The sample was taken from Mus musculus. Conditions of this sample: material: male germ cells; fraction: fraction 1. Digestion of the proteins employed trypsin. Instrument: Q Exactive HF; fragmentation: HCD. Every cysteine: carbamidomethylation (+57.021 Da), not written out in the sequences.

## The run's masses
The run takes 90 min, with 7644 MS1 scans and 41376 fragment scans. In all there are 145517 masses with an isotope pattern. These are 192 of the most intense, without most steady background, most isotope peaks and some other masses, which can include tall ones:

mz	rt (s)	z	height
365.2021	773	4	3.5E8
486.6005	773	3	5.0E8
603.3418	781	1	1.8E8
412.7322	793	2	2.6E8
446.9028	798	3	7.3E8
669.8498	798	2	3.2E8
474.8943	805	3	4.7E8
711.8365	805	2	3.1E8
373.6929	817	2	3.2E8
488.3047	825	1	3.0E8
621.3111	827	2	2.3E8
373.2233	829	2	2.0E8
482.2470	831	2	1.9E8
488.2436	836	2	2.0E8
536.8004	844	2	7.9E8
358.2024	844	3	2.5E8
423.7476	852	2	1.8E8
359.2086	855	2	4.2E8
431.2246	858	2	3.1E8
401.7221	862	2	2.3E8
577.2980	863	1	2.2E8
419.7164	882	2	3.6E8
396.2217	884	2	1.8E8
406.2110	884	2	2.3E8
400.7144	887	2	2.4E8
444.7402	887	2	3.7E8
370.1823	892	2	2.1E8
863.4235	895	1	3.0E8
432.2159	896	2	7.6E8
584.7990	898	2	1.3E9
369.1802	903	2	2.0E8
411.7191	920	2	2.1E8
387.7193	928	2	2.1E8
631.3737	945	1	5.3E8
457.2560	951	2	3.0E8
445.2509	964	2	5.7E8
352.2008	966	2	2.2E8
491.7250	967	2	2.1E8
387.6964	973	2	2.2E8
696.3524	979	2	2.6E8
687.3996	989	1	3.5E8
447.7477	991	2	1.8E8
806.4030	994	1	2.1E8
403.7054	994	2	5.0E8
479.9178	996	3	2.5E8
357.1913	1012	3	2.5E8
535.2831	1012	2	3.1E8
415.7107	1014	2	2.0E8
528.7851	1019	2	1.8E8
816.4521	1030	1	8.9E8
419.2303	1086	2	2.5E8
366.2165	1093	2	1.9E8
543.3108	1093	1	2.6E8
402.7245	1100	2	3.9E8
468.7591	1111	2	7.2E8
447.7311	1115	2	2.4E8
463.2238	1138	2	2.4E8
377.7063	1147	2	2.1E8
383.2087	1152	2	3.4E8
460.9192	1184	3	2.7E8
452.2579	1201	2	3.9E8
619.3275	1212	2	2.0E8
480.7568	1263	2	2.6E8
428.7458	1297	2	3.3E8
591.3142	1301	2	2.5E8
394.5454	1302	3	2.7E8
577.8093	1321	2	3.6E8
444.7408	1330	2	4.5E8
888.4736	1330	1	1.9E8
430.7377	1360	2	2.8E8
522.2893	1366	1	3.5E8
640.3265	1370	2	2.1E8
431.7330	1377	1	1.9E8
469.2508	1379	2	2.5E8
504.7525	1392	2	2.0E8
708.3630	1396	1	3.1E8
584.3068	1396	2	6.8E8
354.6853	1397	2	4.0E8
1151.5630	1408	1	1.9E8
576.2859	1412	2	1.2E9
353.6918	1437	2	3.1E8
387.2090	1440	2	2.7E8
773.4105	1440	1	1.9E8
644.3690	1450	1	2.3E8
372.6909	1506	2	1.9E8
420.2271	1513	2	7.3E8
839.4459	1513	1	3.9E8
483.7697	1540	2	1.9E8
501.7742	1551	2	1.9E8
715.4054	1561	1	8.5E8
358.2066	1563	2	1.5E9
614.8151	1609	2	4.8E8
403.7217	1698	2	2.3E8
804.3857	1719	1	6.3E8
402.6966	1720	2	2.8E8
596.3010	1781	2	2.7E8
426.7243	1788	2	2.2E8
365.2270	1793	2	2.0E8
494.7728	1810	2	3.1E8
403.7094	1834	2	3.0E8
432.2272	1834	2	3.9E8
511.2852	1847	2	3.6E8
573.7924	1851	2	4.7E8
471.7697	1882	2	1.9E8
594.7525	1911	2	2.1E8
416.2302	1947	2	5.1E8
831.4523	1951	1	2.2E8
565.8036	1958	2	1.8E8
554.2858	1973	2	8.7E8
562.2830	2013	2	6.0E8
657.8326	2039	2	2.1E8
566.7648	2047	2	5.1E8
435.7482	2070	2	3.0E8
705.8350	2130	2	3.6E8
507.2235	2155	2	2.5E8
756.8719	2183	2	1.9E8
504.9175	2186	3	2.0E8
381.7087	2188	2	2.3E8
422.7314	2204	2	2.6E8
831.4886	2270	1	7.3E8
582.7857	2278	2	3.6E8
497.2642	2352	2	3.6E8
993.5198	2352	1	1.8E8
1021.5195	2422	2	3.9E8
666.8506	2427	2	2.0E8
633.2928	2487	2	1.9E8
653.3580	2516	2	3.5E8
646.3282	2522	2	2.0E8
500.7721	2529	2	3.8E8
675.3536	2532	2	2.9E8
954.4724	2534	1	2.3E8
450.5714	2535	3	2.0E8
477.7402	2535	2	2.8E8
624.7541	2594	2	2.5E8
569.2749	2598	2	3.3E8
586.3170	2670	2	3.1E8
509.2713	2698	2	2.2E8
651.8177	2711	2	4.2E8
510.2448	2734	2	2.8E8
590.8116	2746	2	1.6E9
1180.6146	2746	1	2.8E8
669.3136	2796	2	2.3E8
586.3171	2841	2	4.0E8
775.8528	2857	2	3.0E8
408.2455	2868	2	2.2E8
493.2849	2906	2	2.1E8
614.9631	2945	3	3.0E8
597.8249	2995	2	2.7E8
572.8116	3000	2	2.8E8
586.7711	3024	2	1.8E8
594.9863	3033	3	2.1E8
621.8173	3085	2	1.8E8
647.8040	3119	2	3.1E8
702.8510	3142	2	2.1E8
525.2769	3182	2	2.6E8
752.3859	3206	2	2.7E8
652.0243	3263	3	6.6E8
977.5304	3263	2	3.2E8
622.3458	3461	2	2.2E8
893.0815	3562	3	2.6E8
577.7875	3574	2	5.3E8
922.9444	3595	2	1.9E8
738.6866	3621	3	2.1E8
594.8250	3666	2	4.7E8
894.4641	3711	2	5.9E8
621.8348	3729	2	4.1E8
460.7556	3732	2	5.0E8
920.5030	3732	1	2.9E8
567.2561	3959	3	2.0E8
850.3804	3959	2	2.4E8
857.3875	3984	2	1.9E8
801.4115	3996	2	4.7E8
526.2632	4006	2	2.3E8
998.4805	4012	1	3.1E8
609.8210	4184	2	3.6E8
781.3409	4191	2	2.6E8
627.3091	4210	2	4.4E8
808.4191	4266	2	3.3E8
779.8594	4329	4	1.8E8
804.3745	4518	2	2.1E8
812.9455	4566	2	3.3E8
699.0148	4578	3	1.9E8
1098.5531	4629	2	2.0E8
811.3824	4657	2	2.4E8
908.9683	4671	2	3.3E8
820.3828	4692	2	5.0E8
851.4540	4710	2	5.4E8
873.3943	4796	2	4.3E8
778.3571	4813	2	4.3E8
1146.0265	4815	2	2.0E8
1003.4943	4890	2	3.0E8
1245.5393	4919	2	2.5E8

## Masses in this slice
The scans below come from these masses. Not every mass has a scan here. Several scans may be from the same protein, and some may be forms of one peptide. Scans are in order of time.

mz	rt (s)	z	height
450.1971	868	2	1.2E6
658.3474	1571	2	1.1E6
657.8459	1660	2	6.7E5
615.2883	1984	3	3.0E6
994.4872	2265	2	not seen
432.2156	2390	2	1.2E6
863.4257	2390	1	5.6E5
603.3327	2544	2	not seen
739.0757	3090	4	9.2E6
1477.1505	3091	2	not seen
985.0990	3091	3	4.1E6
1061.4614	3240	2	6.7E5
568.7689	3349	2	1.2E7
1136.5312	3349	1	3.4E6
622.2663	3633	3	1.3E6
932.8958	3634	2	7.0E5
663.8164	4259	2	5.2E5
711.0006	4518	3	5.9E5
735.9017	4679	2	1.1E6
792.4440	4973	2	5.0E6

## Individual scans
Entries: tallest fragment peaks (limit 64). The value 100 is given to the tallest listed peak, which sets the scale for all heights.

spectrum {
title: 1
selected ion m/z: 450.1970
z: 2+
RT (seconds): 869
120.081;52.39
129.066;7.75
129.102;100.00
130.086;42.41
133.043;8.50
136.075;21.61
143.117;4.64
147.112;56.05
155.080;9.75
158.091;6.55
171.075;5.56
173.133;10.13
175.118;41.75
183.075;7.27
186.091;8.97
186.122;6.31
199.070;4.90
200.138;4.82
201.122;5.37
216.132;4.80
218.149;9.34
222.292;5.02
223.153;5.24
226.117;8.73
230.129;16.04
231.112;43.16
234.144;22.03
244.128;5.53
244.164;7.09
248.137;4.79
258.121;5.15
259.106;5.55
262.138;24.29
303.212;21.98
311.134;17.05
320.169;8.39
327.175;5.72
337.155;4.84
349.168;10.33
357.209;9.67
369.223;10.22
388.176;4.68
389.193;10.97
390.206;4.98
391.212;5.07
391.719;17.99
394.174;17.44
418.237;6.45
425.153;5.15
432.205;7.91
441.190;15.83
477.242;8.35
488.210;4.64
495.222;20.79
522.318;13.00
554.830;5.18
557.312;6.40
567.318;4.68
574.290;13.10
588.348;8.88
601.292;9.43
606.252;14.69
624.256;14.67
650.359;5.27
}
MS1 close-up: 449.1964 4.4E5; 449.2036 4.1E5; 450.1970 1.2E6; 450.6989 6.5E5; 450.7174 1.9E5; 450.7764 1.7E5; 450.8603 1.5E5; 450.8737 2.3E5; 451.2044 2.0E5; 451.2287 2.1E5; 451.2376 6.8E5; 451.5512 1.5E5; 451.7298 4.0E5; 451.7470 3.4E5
Interpreted peaks:
- 147.112: y1
- 234.144: y2
- 394.174: y3
- 495.222: y4
- 129.102: y1-H2O
- 130.086: y1-NH3
- 216.132: y2-H2O
- 606.252: y5-H2O
- 258.121: b2-H2O
- 259.106: b2-NH3
- 488.210: b4-H2O
- 248.137: a2
- 441.190: p-H2O++
- 120.081: Imm-F
- 133.043: Imm-C(cam)
Peptide: QFETCSK
Probability correct: 0.99

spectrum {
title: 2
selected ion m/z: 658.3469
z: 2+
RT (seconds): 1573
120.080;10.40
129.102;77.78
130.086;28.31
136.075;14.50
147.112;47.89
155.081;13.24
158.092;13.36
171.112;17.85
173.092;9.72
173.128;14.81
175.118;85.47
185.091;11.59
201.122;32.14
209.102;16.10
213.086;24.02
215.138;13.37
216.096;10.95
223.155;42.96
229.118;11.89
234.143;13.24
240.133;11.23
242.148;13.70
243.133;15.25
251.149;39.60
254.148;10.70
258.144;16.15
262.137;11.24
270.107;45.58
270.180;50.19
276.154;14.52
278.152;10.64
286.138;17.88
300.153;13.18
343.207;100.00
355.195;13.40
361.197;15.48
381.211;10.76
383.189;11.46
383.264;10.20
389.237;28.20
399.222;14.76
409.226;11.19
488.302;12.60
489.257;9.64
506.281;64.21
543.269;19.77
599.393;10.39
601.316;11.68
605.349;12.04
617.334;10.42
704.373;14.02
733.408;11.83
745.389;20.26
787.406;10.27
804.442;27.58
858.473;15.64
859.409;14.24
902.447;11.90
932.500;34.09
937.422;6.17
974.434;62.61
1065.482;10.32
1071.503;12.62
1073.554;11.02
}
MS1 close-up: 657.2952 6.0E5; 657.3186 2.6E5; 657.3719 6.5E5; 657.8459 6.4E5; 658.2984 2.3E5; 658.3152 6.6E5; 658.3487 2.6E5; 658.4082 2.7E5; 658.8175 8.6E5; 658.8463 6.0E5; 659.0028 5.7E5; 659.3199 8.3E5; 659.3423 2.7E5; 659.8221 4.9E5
Interpreted peaks:
- 175.118: y1
- 409.226: y3
- 506.281: y4
- 605.349: y5
- 733.408: y6
- 804.442: y7
- 932.500: y8
- 213.086: b2
- 270.107: b3
- 383.189: b4
- 158.092: y1-NH3
- 489.257: y4-NH3
- 185.091: a2
- 355.195: a4
Peptide: DPGLQAQVPPHR selected as M+1
Probability correct: 0.99

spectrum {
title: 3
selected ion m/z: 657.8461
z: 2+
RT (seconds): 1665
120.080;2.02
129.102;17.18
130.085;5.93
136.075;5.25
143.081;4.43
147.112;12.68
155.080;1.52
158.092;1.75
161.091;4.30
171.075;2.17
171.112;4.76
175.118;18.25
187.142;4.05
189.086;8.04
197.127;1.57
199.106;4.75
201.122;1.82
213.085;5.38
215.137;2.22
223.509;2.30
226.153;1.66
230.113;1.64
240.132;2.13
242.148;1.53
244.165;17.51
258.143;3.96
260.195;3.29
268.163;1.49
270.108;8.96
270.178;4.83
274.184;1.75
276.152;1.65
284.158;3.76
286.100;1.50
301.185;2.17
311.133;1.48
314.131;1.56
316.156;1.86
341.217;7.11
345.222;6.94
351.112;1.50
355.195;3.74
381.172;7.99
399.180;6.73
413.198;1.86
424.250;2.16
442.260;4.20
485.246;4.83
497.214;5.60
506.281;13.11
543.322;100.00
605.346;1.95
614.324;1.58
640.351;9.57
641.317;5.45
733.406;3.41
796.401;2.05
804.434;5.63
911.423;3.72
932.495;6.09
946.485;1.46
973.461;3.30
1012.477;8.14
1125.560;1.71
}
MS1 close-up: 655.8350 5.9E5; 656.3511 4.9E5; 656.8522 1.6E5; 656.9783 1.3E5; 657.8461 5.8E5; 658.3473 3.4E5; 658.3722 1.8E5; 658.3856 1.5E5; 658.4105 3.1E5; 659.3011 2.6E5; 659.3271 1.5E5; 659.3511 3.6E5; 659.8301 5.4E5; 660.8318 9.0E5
Interpreted peaks:
- 175.118: y1
- 506.281: y4
- 605.346: y5
- 733.406: y6
- 804.434: y7
- 932.495: y8
- 213.085: b2
- 270.108: b3
- 158.092: y1-NH3
Peptide: DPGLQAQVPPHR
Probability correct: 0.99

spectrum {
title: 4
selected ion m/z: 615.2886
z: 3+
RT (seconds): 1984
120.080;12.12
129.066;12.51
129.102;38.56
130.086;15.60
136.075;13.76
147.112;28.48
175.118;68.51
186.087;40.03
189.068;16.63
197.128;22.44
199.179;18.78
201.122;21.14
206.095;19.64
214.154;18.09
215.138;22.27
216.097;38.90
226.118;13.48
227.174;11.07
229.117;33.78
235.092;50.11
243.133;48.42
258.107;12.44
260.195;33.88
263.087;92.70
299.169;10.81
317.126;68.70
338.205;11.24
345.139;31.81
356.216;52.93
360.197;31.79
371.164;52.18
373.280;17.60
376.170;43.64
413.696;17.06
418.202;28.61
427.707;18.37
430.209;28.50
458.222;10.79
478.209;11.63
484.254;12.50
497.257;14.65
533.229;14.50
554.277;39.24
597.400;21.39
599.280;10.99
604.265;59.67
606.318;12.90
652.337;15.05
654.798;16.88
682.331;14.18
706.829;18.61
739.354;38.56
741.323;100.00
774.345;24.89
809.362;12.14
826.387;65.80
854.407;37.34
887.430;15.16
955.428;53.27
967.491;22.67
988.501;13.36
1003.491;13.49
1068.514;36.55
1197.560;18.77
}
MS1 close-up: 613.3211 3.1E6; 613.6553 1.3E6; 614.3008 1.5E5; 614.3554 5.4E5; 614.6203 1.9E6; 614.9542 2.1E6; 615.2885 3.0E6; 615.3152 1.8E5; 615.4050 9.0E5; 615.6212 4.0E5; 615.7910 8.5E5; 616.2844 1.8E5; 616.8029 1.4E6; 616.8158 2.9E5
Interpreted peaks:
- 175.118: y1
- 360.197: y3
- 497.257: y4
- 554.277: y5
- 682.331: y6
- 739.354: y7
- 826.387: y8
- 413.696: y8++
- 955.428: y9
- 1068.514: y10
- 1197.560: y11
- 599.280: y11++
- 706.829: y13++
- 189.068: b2
- 317.126: b3
- 430.209: b4
- 774.345: b7
- 887.430: b8
- 809.362: y8-NH3
- 654.798: y12-NH3++
- 299.169: internal-GQL
- 345.139: internal-SQE
- 458.222: internal-LSQE
Peptide: MGQLSQELESGQGHGQR selected as M+2
Probability correct: 0.99

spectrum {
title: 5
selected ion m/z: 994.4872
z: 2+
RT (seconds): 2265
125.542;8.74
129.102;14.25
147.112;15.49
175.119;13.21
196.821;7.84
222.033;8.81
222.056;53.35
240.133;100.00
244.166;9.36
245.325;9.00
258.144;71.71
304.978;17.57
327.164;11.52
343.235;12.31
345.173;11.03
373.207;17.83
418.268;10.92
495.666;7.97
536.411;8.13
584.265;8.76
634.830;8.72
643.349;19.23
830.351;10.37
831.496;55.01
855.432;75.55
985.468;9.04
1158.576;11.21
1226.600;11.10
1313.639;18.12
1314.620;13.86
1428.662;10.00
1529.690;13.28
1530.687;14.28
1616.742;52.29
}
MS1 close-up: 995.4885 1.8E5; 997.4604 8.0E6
Interpreted peaks:
- 147.112: y1
- 373.207: y3
- 643.349: y5
- 855.432: y7
- 1226.600: y11
- 1313.639: y12
- 1428.662: y13
- 1616.742: y15
- 258.144: b3
- 129.102: y1-H2O
- 240.133: b3-H2O
- 985.468: p-NH3++
Peptide: GSLISTDSGNSLPDRNPEK selected as M+1
Probability correct: 0.99

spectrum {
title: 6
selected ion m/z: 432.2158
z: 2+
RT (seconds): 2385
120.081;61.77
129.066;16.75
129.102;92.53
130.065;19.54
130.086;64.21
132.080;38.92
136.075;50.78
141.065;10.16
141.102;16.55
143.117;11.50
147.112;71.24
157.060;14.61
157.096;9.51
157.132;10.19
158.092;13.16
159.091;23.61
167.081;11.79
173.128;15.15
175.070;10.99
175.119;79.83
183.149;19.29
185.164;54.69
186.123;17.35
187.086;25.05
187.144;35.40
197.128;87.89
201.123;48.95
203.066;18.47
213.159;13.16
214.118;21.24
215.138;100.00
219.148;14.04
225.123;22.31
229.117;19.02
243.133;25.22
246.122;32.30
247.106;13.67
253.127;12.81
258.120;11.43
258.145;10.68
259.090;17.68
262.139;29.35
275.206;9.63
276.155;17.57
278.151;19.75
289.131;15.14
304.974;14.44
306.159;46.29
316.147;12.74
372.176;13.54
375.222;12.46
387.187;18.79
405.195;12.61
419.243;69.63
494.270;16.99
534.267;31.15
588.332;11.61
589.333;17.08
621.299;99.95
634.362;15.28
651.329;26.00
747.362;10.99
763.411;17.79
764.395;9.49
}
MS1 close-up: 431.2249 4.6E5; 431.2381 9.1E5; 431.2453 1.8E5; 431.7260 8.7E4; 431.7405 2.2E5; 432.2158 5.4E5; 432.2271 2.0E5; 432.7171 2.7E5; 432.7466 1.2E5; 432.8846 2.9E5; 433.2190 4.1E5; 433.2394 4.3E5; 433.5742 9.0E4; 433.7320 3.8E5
Interpreted peaks:
- 175.119: y1
- 306.159: y2
- 419.243: y3
- 534.267: y4
- 621.299: y5
- 243.133: b2
- 158.092: y1-NH3
- 289.131: y2-NH3
- 225.123: b2-H2O
- 215.138: a2
- 316.147: internal-LSD
Peptide: ELSDIMR
Probability correct: 0.98

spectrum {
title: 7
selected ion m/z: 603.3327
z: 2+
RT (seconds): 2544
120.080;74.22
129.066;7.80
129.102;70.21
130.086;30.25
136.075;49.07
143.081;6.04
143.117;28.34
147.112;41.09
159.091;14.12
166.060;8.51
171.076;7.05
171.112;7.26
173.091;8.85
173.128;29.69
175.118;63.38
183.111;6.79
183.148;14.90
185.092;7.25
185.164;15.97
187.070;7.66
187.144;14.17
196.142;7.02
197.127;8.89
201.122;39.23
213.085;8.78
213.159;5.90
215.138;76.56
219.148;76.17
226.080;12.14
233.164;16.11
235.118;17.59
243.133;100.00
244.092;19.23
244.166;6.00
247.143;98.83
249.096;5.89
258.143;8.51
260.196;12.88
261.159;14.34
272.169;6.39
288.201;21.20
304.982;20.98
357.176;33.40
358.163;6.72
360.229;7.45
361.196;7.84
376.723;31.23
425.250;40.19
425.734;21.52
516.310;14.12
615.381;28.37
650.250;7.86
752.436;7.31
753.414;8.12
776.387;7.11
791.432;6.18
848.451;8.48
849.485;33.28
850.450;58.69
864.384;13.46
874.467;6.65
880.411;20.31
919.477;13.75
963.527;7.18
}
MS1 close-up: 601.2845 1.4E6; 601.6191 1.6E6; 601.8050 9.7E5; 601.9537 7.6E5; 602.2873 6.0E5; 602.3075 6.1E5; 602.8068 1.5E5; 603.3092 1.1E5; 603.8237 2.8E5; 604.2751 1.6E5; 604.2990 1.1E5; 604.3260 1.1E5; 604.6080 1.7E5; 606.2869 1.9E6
Interpreted peaks:
- 175.118: y1
- 753.414: y6
- 850.450: y7
- 425.734: y7++
- 963.527: y8
- 243.133: b2
- 215.138: a2
Peptide: IELPAQLHER
Probability correct: 0.65

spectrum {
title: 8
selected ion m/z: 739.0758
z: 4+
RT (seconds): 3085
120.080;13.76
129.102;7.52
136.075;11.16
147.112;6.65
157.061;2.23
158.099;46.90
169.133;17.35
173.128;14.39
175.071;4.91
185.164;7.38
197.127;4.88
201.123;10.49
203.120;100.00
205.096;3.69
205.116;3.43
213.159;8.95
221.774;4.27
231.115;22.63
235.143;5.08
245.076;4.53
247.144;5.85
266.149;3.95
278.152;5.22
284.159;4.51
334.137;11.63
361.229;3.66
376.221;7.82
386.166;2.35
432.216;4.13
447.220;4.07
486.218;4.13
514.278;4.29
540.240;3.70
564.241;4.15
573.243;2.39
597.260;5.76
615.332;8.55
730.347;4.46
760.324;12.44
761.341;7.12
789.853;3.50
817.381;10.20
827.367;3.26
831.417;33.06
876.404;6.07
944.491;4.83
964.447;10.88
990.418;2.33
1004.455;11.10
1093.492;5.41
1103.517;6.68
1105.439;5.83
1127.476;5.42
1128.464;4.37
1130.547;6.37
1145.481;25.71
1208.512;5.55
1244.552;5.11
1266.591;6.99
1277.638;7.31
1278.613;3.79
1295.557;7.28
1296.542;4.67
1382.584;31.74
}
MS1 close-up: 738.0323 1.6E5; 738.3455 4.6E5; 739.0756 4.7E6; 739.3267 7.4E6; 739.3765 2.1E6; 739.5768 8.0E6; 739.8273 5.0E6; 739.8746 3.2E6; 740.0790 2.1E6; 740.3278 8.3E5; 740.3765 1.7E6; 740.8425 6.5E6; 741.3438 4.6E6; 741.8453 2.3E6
Interpreted peaks:
- 147.112: y1
- 278.152: y2
- 514.278: y4
- 615.332: y5
- 730.347: y6
- 817.381: y7
- 964.447: y8
- 1093.492: y9
- 1208.512: y10
- 1295.557: y11
- 1382.584: y12
- 789.853: y14++
- 231.115: b2
- 827.367: b8
- 990.418: b9
- 129.102: y1-H2O
- 203.120: a2
- 157.061: internal-SS-H2O
- 169.133: internal-PV-CO
- 175.071: internal-SS
- 197.127: internal-PV
- 245.076: internal-DE
- 266.149: internal-PVS-H2O
- 284.159: internal-PVS
- 386.166: internal-PSSN
- 486.218: internal-PVSSD
- 120.080: Imm-F
- 136.075: Imm-Y
Peptide: MVSSEGVHYPSSNPVSSDEFSDTHVMK
Probability correct: 0.99
Likely co-fragmented peptide: VLYVQDSLEGEAR [z=2] - b2 213.159, b3 376.221, y4 432.216, y8 876.404, y9 1004.455, y11 1266.591

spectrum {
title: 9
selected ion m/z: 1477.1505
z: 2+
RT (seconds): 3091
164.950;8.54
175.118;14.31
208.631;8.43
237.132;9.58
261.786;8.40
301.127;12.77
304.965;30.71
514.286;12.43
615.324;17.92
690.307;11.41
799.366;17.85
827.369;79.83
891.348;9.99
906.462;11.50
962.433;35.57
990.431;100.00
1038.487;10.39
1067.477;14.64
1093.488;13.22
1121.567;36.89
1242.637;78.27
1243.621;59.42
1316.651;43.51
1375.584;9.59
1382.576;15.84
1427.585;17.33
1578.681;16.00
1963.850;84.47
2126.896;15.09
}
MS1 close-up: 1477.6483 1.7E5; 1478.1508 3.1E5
Same neutral mass as scan 8, at another charge and at about the same time. Shared peaks include that scan's b8, b9, y5, y9 and y12.
Interpreted peaks:
- 615.324: y5
- 1093.488: y9
- 1382.576: y12
- 1963.850: y18
- 2126.896: y19
- 690.307: b7
- 827.369: b8
- 990.431: b9
- 1375.584: b13
- 799.366: y7-H2O
- 962.433: a9
- 237.132: internal-VH
- 301.127: internal-HY
Peptide: MVSSEGVHYPSSNPVSSDEFSDTHVMK
Probability correct: 0.90

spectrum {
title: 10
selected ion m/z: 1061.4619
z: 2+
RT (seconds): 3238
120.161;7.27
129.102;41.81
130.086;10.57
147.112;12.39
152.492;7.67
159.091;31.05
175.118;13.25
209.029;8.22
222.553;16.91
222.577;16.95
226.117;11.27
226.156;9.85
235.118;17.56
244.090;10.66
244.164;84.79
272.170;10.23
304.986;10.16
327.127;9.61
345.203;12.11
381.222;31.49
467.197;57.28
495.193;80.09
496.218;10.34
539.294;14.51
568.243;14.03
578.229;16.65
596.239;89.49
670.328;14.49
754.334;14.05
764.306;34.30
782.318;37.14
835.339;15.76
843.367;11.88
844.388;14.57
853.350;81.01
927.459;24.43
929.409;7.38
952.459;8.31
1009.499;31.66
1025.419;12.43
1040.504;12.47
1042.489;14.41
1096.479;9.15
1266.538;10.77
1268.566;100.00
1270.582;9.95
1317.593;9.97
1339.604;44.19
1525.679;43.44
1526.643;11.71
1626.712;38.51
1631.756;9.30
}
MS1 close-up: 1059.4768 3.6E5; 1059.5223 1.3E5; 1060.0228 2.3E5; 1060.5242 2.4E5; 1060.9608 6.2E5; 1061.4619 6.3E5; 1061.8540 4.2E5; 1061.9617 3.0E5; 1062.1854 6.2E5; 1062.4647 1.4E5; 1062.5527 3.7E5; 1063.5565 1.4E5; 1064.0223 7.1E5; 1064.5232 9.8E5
Interpreted peaks:
- 147.112: y1
- 244.164: y2
- 381.222: y3
- 539.294: y5
- 670.328: y6
- 1268.566: y11
- 1339.604: y12
- 1525.679: y13
- 1626.712: y14
- 495.193: b6
- 596.239: b7
- 782.318: b8
- 853.350: b9
- 129.102: y1-H2O
- 130.086: y1-NH3
- 226.156: y2-H2O
- 754.334: y13-H2O++
- 578.229: b7-H2O
- 764.306: b8-H2O
- 835.339: b9-H2O
- 467.197: a6
- 568.243: a7
- 235.118: internal-HP
- 159.091: Imm-W
Peptide: DGGGAHTWAPEDAWMGTHPK selected as M+1
Probability correct: 0.99

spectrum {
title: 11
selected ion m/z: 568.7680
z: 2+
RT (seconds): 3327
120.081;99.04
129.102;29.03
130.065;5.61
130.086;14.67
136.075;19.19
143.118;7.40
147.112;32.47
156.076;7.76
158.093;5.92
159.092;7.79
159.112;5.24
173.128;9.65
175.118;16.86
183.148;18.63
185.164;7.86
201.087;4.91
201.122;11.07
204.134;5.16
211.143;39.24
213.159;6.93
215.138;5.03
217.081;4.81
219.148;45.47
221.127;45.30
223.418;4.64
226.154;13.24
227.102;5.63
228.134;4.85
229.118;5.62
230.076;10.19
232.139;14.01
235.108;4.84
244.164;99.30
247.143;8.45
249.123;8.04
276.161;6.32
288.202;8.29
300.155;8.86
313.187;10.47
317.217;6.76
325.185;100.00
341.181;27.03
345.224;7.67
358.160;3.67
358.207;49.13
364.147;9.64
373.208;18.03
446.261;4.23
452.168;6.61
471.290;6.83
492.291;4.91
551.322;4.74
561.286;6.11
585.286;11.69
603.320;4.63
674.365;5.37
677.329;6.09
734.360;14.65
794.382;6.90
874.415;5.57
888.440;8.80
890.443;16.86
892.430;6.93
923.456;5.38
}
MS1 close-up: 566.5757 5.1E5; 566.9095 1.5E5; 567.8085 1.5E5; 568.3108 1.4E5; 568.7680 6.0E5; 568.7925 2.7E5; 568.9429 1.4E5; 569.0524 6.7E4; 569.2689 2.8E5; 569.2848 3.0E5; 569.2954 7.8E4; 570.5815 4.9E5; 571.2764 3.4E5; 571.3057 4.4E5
Interpreted peaks:
- 147.112: y1
- 794.382: y6
- 230.076: b2
- 129.102: y1-H2O
- 130.086: y1-NH3
- 890.443: y7-NH3
- 120.081: Imm-F
- 159.092: Imm-W
Peptide: NDIAWNFEK
Probability correct: 0.90

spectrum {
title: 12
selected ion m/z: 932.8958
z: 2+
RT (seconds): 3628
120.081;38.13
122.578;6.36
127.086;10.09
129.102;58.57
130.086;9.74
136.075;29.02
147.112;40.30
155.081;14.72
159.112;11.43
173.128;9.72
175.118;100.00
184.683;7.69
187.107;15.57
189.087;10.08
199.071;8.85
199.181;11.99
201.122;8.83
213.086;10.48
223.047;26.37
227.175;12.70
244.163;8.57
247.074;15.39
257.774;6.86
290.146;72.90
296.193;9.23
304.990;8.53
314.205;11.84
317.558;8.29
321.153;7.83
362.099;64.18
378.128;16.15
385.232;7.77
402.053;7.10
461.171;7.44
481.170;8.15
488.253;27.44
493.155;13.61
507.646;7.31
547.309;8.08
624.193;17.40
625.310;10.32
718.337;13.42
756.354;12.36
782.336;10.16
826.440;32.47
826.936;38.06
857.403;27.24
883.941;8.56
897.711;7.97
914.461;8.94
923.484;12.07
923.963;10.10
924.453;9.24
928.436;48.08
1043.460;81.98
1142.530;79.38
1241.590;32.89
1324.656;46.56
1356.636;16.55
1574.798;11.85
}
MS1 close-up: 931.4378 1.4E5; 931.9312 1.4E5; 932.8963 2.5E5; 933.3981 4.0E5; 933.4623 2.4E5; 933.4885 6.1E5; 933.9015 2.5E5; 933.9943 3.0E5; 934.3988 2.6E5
Interpreted peaks:
- 175.118: y1
- 488.253: y5
- 625.310: y6
- 756.354: y7
- 857.403: y8
- 928.436: y9
- 1043.460: y10
- 1142.530: y11
- 1241.590: y12
- 1356.636: y13
- 247.074: b2
- 362.099: b3
- 624.193: b5
- 378.128: internal-DDF
- 493.155: internal-DDFD
- 120.081: Imm-F
Peptide: MDDFDVVDATMHGNAAR
Probability correct: 0.99

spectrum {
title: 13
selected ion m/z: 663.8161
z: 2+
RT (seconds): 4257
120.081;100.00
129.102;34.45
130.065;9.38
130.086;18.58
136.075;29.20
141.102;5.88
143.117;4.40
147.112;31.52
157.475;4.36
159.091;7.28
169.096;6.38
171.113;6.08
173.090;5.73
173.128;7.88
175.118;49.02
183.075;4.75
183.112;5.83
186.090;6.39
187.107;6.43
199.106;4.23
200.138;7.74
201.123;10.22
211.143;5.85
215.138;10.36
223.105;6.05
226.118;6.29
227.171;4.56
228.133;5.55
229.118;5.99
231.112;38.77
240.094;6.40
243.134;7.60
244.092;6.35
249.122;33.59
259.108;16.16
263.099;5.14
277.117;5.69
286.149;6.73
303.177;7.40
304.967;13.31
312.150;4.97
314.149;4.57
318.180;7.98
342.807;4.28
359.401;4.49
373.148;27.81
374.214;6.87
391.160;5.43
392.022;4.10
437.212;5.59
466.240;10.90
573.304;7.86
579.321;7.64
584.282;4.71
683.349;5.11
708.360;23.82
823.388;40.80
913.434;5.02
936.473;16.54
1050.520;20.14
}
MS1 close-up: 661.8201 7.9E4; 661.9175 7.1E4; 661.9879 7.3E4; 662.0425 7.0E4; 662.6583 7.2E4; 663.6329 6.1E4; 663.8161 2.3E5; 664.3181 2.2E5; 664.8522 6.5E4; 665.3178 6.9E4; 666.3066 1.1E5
Interpreted peaks:
- 175.118: y1
- 303.177: y2
- 466.240: y3
- 579.321: y4
- 708.360: y5
- 823.388: y6
- 936.473: y7
- 1050.520: y8
- 277.117: b2
- 391.160: b3
- 286.149: y2-NH3
- 259.108: b2-H2O
- 373.148: b3-H2O
- 249.122: a2
- 200.138: internal-NL-CO
- 201.123: internal-LN[Deamidated]-CO
- 215.138: internal-EL-CO
- 228.133: internal-NL
- 229.118: internal-LN[Deamidated]
- 243.134: internal-EL
- 120.081: Imm-F
- 136.075: Imm-Y
Peptide: EFNLN[Deamidated]ELYQR
Probability correct: 0.99

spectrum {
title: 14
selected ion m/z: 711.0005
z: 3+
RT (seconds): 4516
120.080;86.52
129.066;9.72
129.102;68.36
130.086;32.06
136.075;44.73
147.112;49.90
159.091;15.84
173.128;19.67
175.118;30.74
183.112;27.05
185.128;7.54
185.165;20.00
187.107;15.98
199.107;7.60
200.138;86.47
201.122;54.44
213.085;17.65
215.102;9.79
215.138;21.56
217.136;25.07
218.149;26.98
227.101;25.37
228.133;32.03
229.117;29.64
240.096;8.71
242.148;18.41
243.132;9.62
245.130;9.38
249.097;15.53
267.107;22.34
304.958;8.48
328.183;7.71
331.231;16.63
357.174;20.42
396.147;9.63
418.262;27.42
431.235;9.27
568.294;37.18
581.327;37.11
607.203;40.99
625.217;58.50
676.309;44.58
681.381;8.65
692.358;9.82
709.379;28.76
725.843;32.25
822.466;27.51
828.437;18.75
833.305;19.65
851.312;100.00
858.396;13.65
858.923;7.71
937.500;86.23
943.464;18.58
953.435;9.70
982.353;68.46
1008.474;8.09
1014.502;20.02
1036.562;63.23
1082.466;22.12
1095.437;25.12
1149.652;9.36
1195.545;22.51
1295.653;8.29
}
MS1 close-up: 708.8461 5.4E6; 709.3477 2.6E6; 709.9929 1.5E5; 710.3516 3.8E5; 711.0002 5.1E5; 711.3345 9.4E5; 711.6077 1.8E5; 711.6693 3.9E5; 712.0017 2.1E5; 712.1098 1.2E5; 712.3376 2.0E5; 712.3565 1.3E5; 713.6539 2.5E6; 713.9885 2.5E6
Interpreted peaks:
- 147.112: y1
- 218.149: y2
- 331.231: y3
- 418.262: y4
- 581.327: y5
- 709.379: y6
- 822.466: y7
- 937.500: y8
- 1036.562: y9
- 1149.652: y10
- 267.107: b2
- 396.147: b3
- 625.217: b5
- 851.312: b7
- 982.353: b8
- 1095.437: b9
- 129.102: y1-H2O
- 130.086: y1-NH3
- 200.138: y2-H2O
- 201.122: y2-NH3
- 692.358: y6-NH3
- 249.097: b2-H2O
- 607.203: b5-H2O
- 833.305: b7-H2O
- 185.128: internal-LA
- 187.107: internal-VD-CO
- 199.107: internal-PE-CO
- 213.085: internal-DP
- 215.102: internal-VD
- 217.136: internal-ML-CO
- 227.101: internal-PE
- 229.117: internal-DL
- 242.148: internal-LQ
- 245.130: internal-ML
- 328.183: internal-LVD
- 357.174: internal-DLQ
- 136.075: Imm-Y
Peptide: EHENDPEMLVDLQYSLAK
Probability correct: 0.99

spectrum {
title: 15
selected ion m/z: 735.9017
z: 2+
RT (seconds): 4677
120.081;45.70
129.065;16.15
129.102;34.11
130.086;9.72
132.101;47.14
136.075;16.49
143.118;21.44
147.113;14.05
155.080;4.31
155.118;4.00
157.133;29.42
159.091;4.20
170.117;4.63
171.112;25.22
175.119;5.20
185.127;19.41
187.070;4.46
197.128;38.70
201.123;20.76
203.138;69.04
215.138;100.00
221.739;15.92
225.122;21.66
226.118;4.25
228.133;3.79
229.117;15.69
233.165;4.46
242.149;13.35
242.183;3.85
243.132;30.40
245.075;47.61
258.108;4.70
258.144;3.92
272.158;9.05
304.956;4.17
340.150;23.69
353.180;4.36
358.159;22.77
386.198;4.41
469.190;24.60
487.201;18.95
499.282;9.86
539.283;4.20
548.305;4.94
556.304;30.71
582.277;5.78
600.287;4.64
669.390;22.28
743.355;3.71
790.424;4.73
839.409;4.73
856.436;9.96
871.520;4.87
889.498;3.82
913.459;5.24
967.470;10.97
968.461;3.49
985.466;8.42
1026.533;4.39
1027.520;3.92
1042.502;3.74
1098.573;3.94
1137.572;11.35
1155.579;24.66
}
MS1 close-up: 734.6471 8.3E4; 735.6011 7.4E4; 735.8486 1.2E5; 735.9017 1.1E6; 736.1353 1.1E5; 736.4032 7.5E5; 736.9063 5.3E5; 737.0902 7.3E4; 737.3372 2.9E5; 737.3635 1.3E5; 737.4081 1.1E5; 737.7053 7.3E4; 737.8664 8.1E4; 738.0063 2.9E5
Interpreted peaks:
- 132.101: y1
- 203.138: y2
- 871.520: y8
- 243.132: b2
- 358.159: b3
- 487.201: b4
- 600.287: b5
- 1155.579: b10
- 185.127: y2-H2O
- 225.122: b2-H2O
- 340.150: b3-H2O
- 469.190: b4-H2O
- 582.277: b5-H2O
- 839.409: b7-H2O
- 967.470: b8-H2O
- 968.461: b8-NH3
- 1137.572: b10-H2O
- 215.138: a2
- 143.118: internal-LG-CO
- 171.112: internal-LG
- 201.123: internal-ID-CO
- 229.117: internal-ID
- 242.149: internal-QL
- 242.183: internal-LK
- 245.075: internal-DE
- 258.108: internal-EQ
- 258.144: internal-KE
- 499.282: internal-LKEQ
Peptide: EIDELKEQLGLAL
Probability correct: 0.99

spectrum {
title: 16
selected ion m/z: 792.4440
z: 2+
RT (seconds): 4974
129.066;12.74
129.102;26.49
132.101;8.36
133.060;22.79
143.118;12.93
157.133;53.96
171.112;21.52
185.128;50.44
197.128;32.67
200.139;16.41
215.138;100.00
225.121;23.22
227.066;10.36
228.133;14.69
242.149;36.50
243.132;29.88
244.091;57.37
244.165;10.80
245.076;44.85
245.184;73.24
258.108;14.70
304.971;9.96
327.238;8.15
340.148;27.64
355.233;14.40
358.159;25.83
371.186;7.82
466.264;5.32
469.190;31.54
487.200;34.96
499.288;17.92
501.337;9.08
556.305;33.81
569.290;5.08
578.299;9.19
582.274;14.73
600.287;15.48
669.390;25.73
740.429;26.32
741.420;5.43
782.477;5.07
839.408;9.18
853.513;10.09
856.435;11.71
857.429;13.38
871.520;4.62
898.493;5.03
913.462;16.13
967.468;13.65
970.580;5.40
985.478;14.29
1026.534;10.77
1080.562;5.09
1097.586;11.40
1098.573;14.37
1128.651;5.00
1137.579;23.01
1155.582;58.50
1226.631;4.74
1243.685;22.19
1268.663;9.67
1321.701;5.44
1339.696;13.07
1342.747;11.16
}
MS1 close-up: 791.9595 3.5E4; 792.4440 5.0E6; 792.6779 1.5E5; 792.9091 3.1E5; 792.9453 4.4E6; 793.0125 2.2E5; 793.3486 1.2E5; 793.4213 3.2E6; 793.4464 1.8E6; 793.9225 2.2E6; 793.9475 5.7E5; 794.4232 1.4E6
Compared with scan 15, this peptide measures about 113.08 Da heavier. Shared peaks include that scan's b2, b3, b4, b5, b10 and y1.
Interpreted peaks:
- 132.101: y1
- 245.184: y2
- 243.132: b2
- 358.159: b3
- 487.200: b4
- 600.287: b5
- 857.429: b7
- 985.478: b8
- 1098.573: b9
- 1155.582: b10
- 578.299: b10++
- 1268.663: b11
- 1339.696: b12
- 225.121: b2-H2O
- 340.148: b3-H2O
- 469.190: b4-H2O
- 582.274: b5-H2O
- 839.408: b7-H2O
- 967.468: b8-H2O
- 1080.562: b9-H2O
- 1137.579: b10-H2O
- 569.290: b10-H2O++
- 1321.701: b12-H2O
- 215.138: a2
- 143.118: internal-LG-CO
- 157.133: internal-LA-CO
- 171.112: internal-LG
- 185.128: internal-LA
- 227.066: internal-DE-H2O
- 242.149: internal-QL
- 245.076: internal-DE
- 258.108: internal-EQ
- 355.233: internal-LGLA
- 499.288: internal-LKEQ
Peptide: EIDELKEQLGLALL
Probability correct: 0.99
Likely co-fragmented peptide: DQVDSAVQELLQLK [z=2] - b2 244.091, y4 501.337, y7 871.520, y10 1128.651, y11 1243.685, y12 1342.747

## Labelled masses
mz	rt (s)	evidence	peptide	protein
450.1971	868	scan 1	QFETCSK	Dock9
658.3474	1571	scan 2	DPGLQAQVPPHR selected as M+1	Uncharacterized protein (Q8BZY1)
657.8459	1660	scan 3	DPGLQAQVPPHR	Uncharacterized protein (Q8BZY1)
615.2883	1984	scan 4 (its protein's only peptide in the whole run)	MGQLSQELESGQGHGQR selected as M+2	Kmt2b (rests on one peptide)
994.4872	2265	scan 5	GSLISTDSGNSLPDRNPEK selected as M+1	Dock9
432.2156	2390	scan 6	ELSDIMR	Dock9
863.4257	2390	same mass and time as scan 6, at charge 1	ELSDIMR	Dock9
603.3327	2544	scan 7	IELPAQLHER (uncertain)	Dock9, if the peptide is right
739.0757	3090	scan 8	MVSSEGVHYPSSNPVSSDEFSDTHVMK	Uncharacterized protein (Q8BZY1)
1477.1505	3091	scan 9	MVSSEGVHYPSSNPVSSDEFSDTHVMK	Uncharacterized protein (Q8BZY1)
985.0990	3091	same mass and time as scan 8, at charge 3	MVSSEGVHYPSSNPVSSDEFSDTHVMK	Uncharacterized protein (Q8BZY1)
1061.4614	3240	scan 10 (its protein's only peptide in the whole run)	DGGGAHTWAPEDAWMGTHPK selected as M+1	Tsen15 (rests on one peptide)
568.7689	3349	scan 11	NDIAWNFEK	Gpx1
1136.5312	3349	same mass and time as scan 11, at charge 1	NDIAWNFEK	Gpx1
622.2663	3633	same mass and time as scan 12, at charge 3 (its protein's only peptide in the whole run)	MDDFDVVDATMHGNAAR	Kmt2b (rests on one peptide)
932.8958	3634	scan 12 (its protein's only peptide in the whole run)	MDDFDVVDATMHGNAAR	Kmt2b (rests on one peptide)
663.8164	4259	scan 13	EFNLN[Deamidated]ELYQR	Tmx2
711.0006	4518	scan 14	EHENDPEMLVDLQYSLAK	Dock9
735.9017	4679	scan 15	EIDELKEQLGLAL	Uncharacterized protein (Q8BZY1)
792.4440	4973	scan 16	EIDELKEQLGLALL	Uncharacterized protein (Q8BZY1)

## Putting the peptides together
- Scans 1, 5, 6 and 14: 4 peptides of Dedicator of cytokinesis protein 9 (Dock9, Q8BIK4). These scans cover residues 618-624, 1263-1281, 1597-1614 and 2045-2051 of its 2055 residues. Scan 7 may belong here too.
- Scans 2, 3, 8, 9, 15 and 16: 4 peptides of Uncharacterized protein (8030474K03Rik, Q8BZY1). These scans cover residues 241-267, 471-482 and 565-578 of its 578 residues.
- Scans 4 and 12: 2 peptides of Histone-lysine N-methyltransferase 2B (Kmt2b, O08550). These scans cover residues 316-332 and 2631-2647 of its 2713 residues.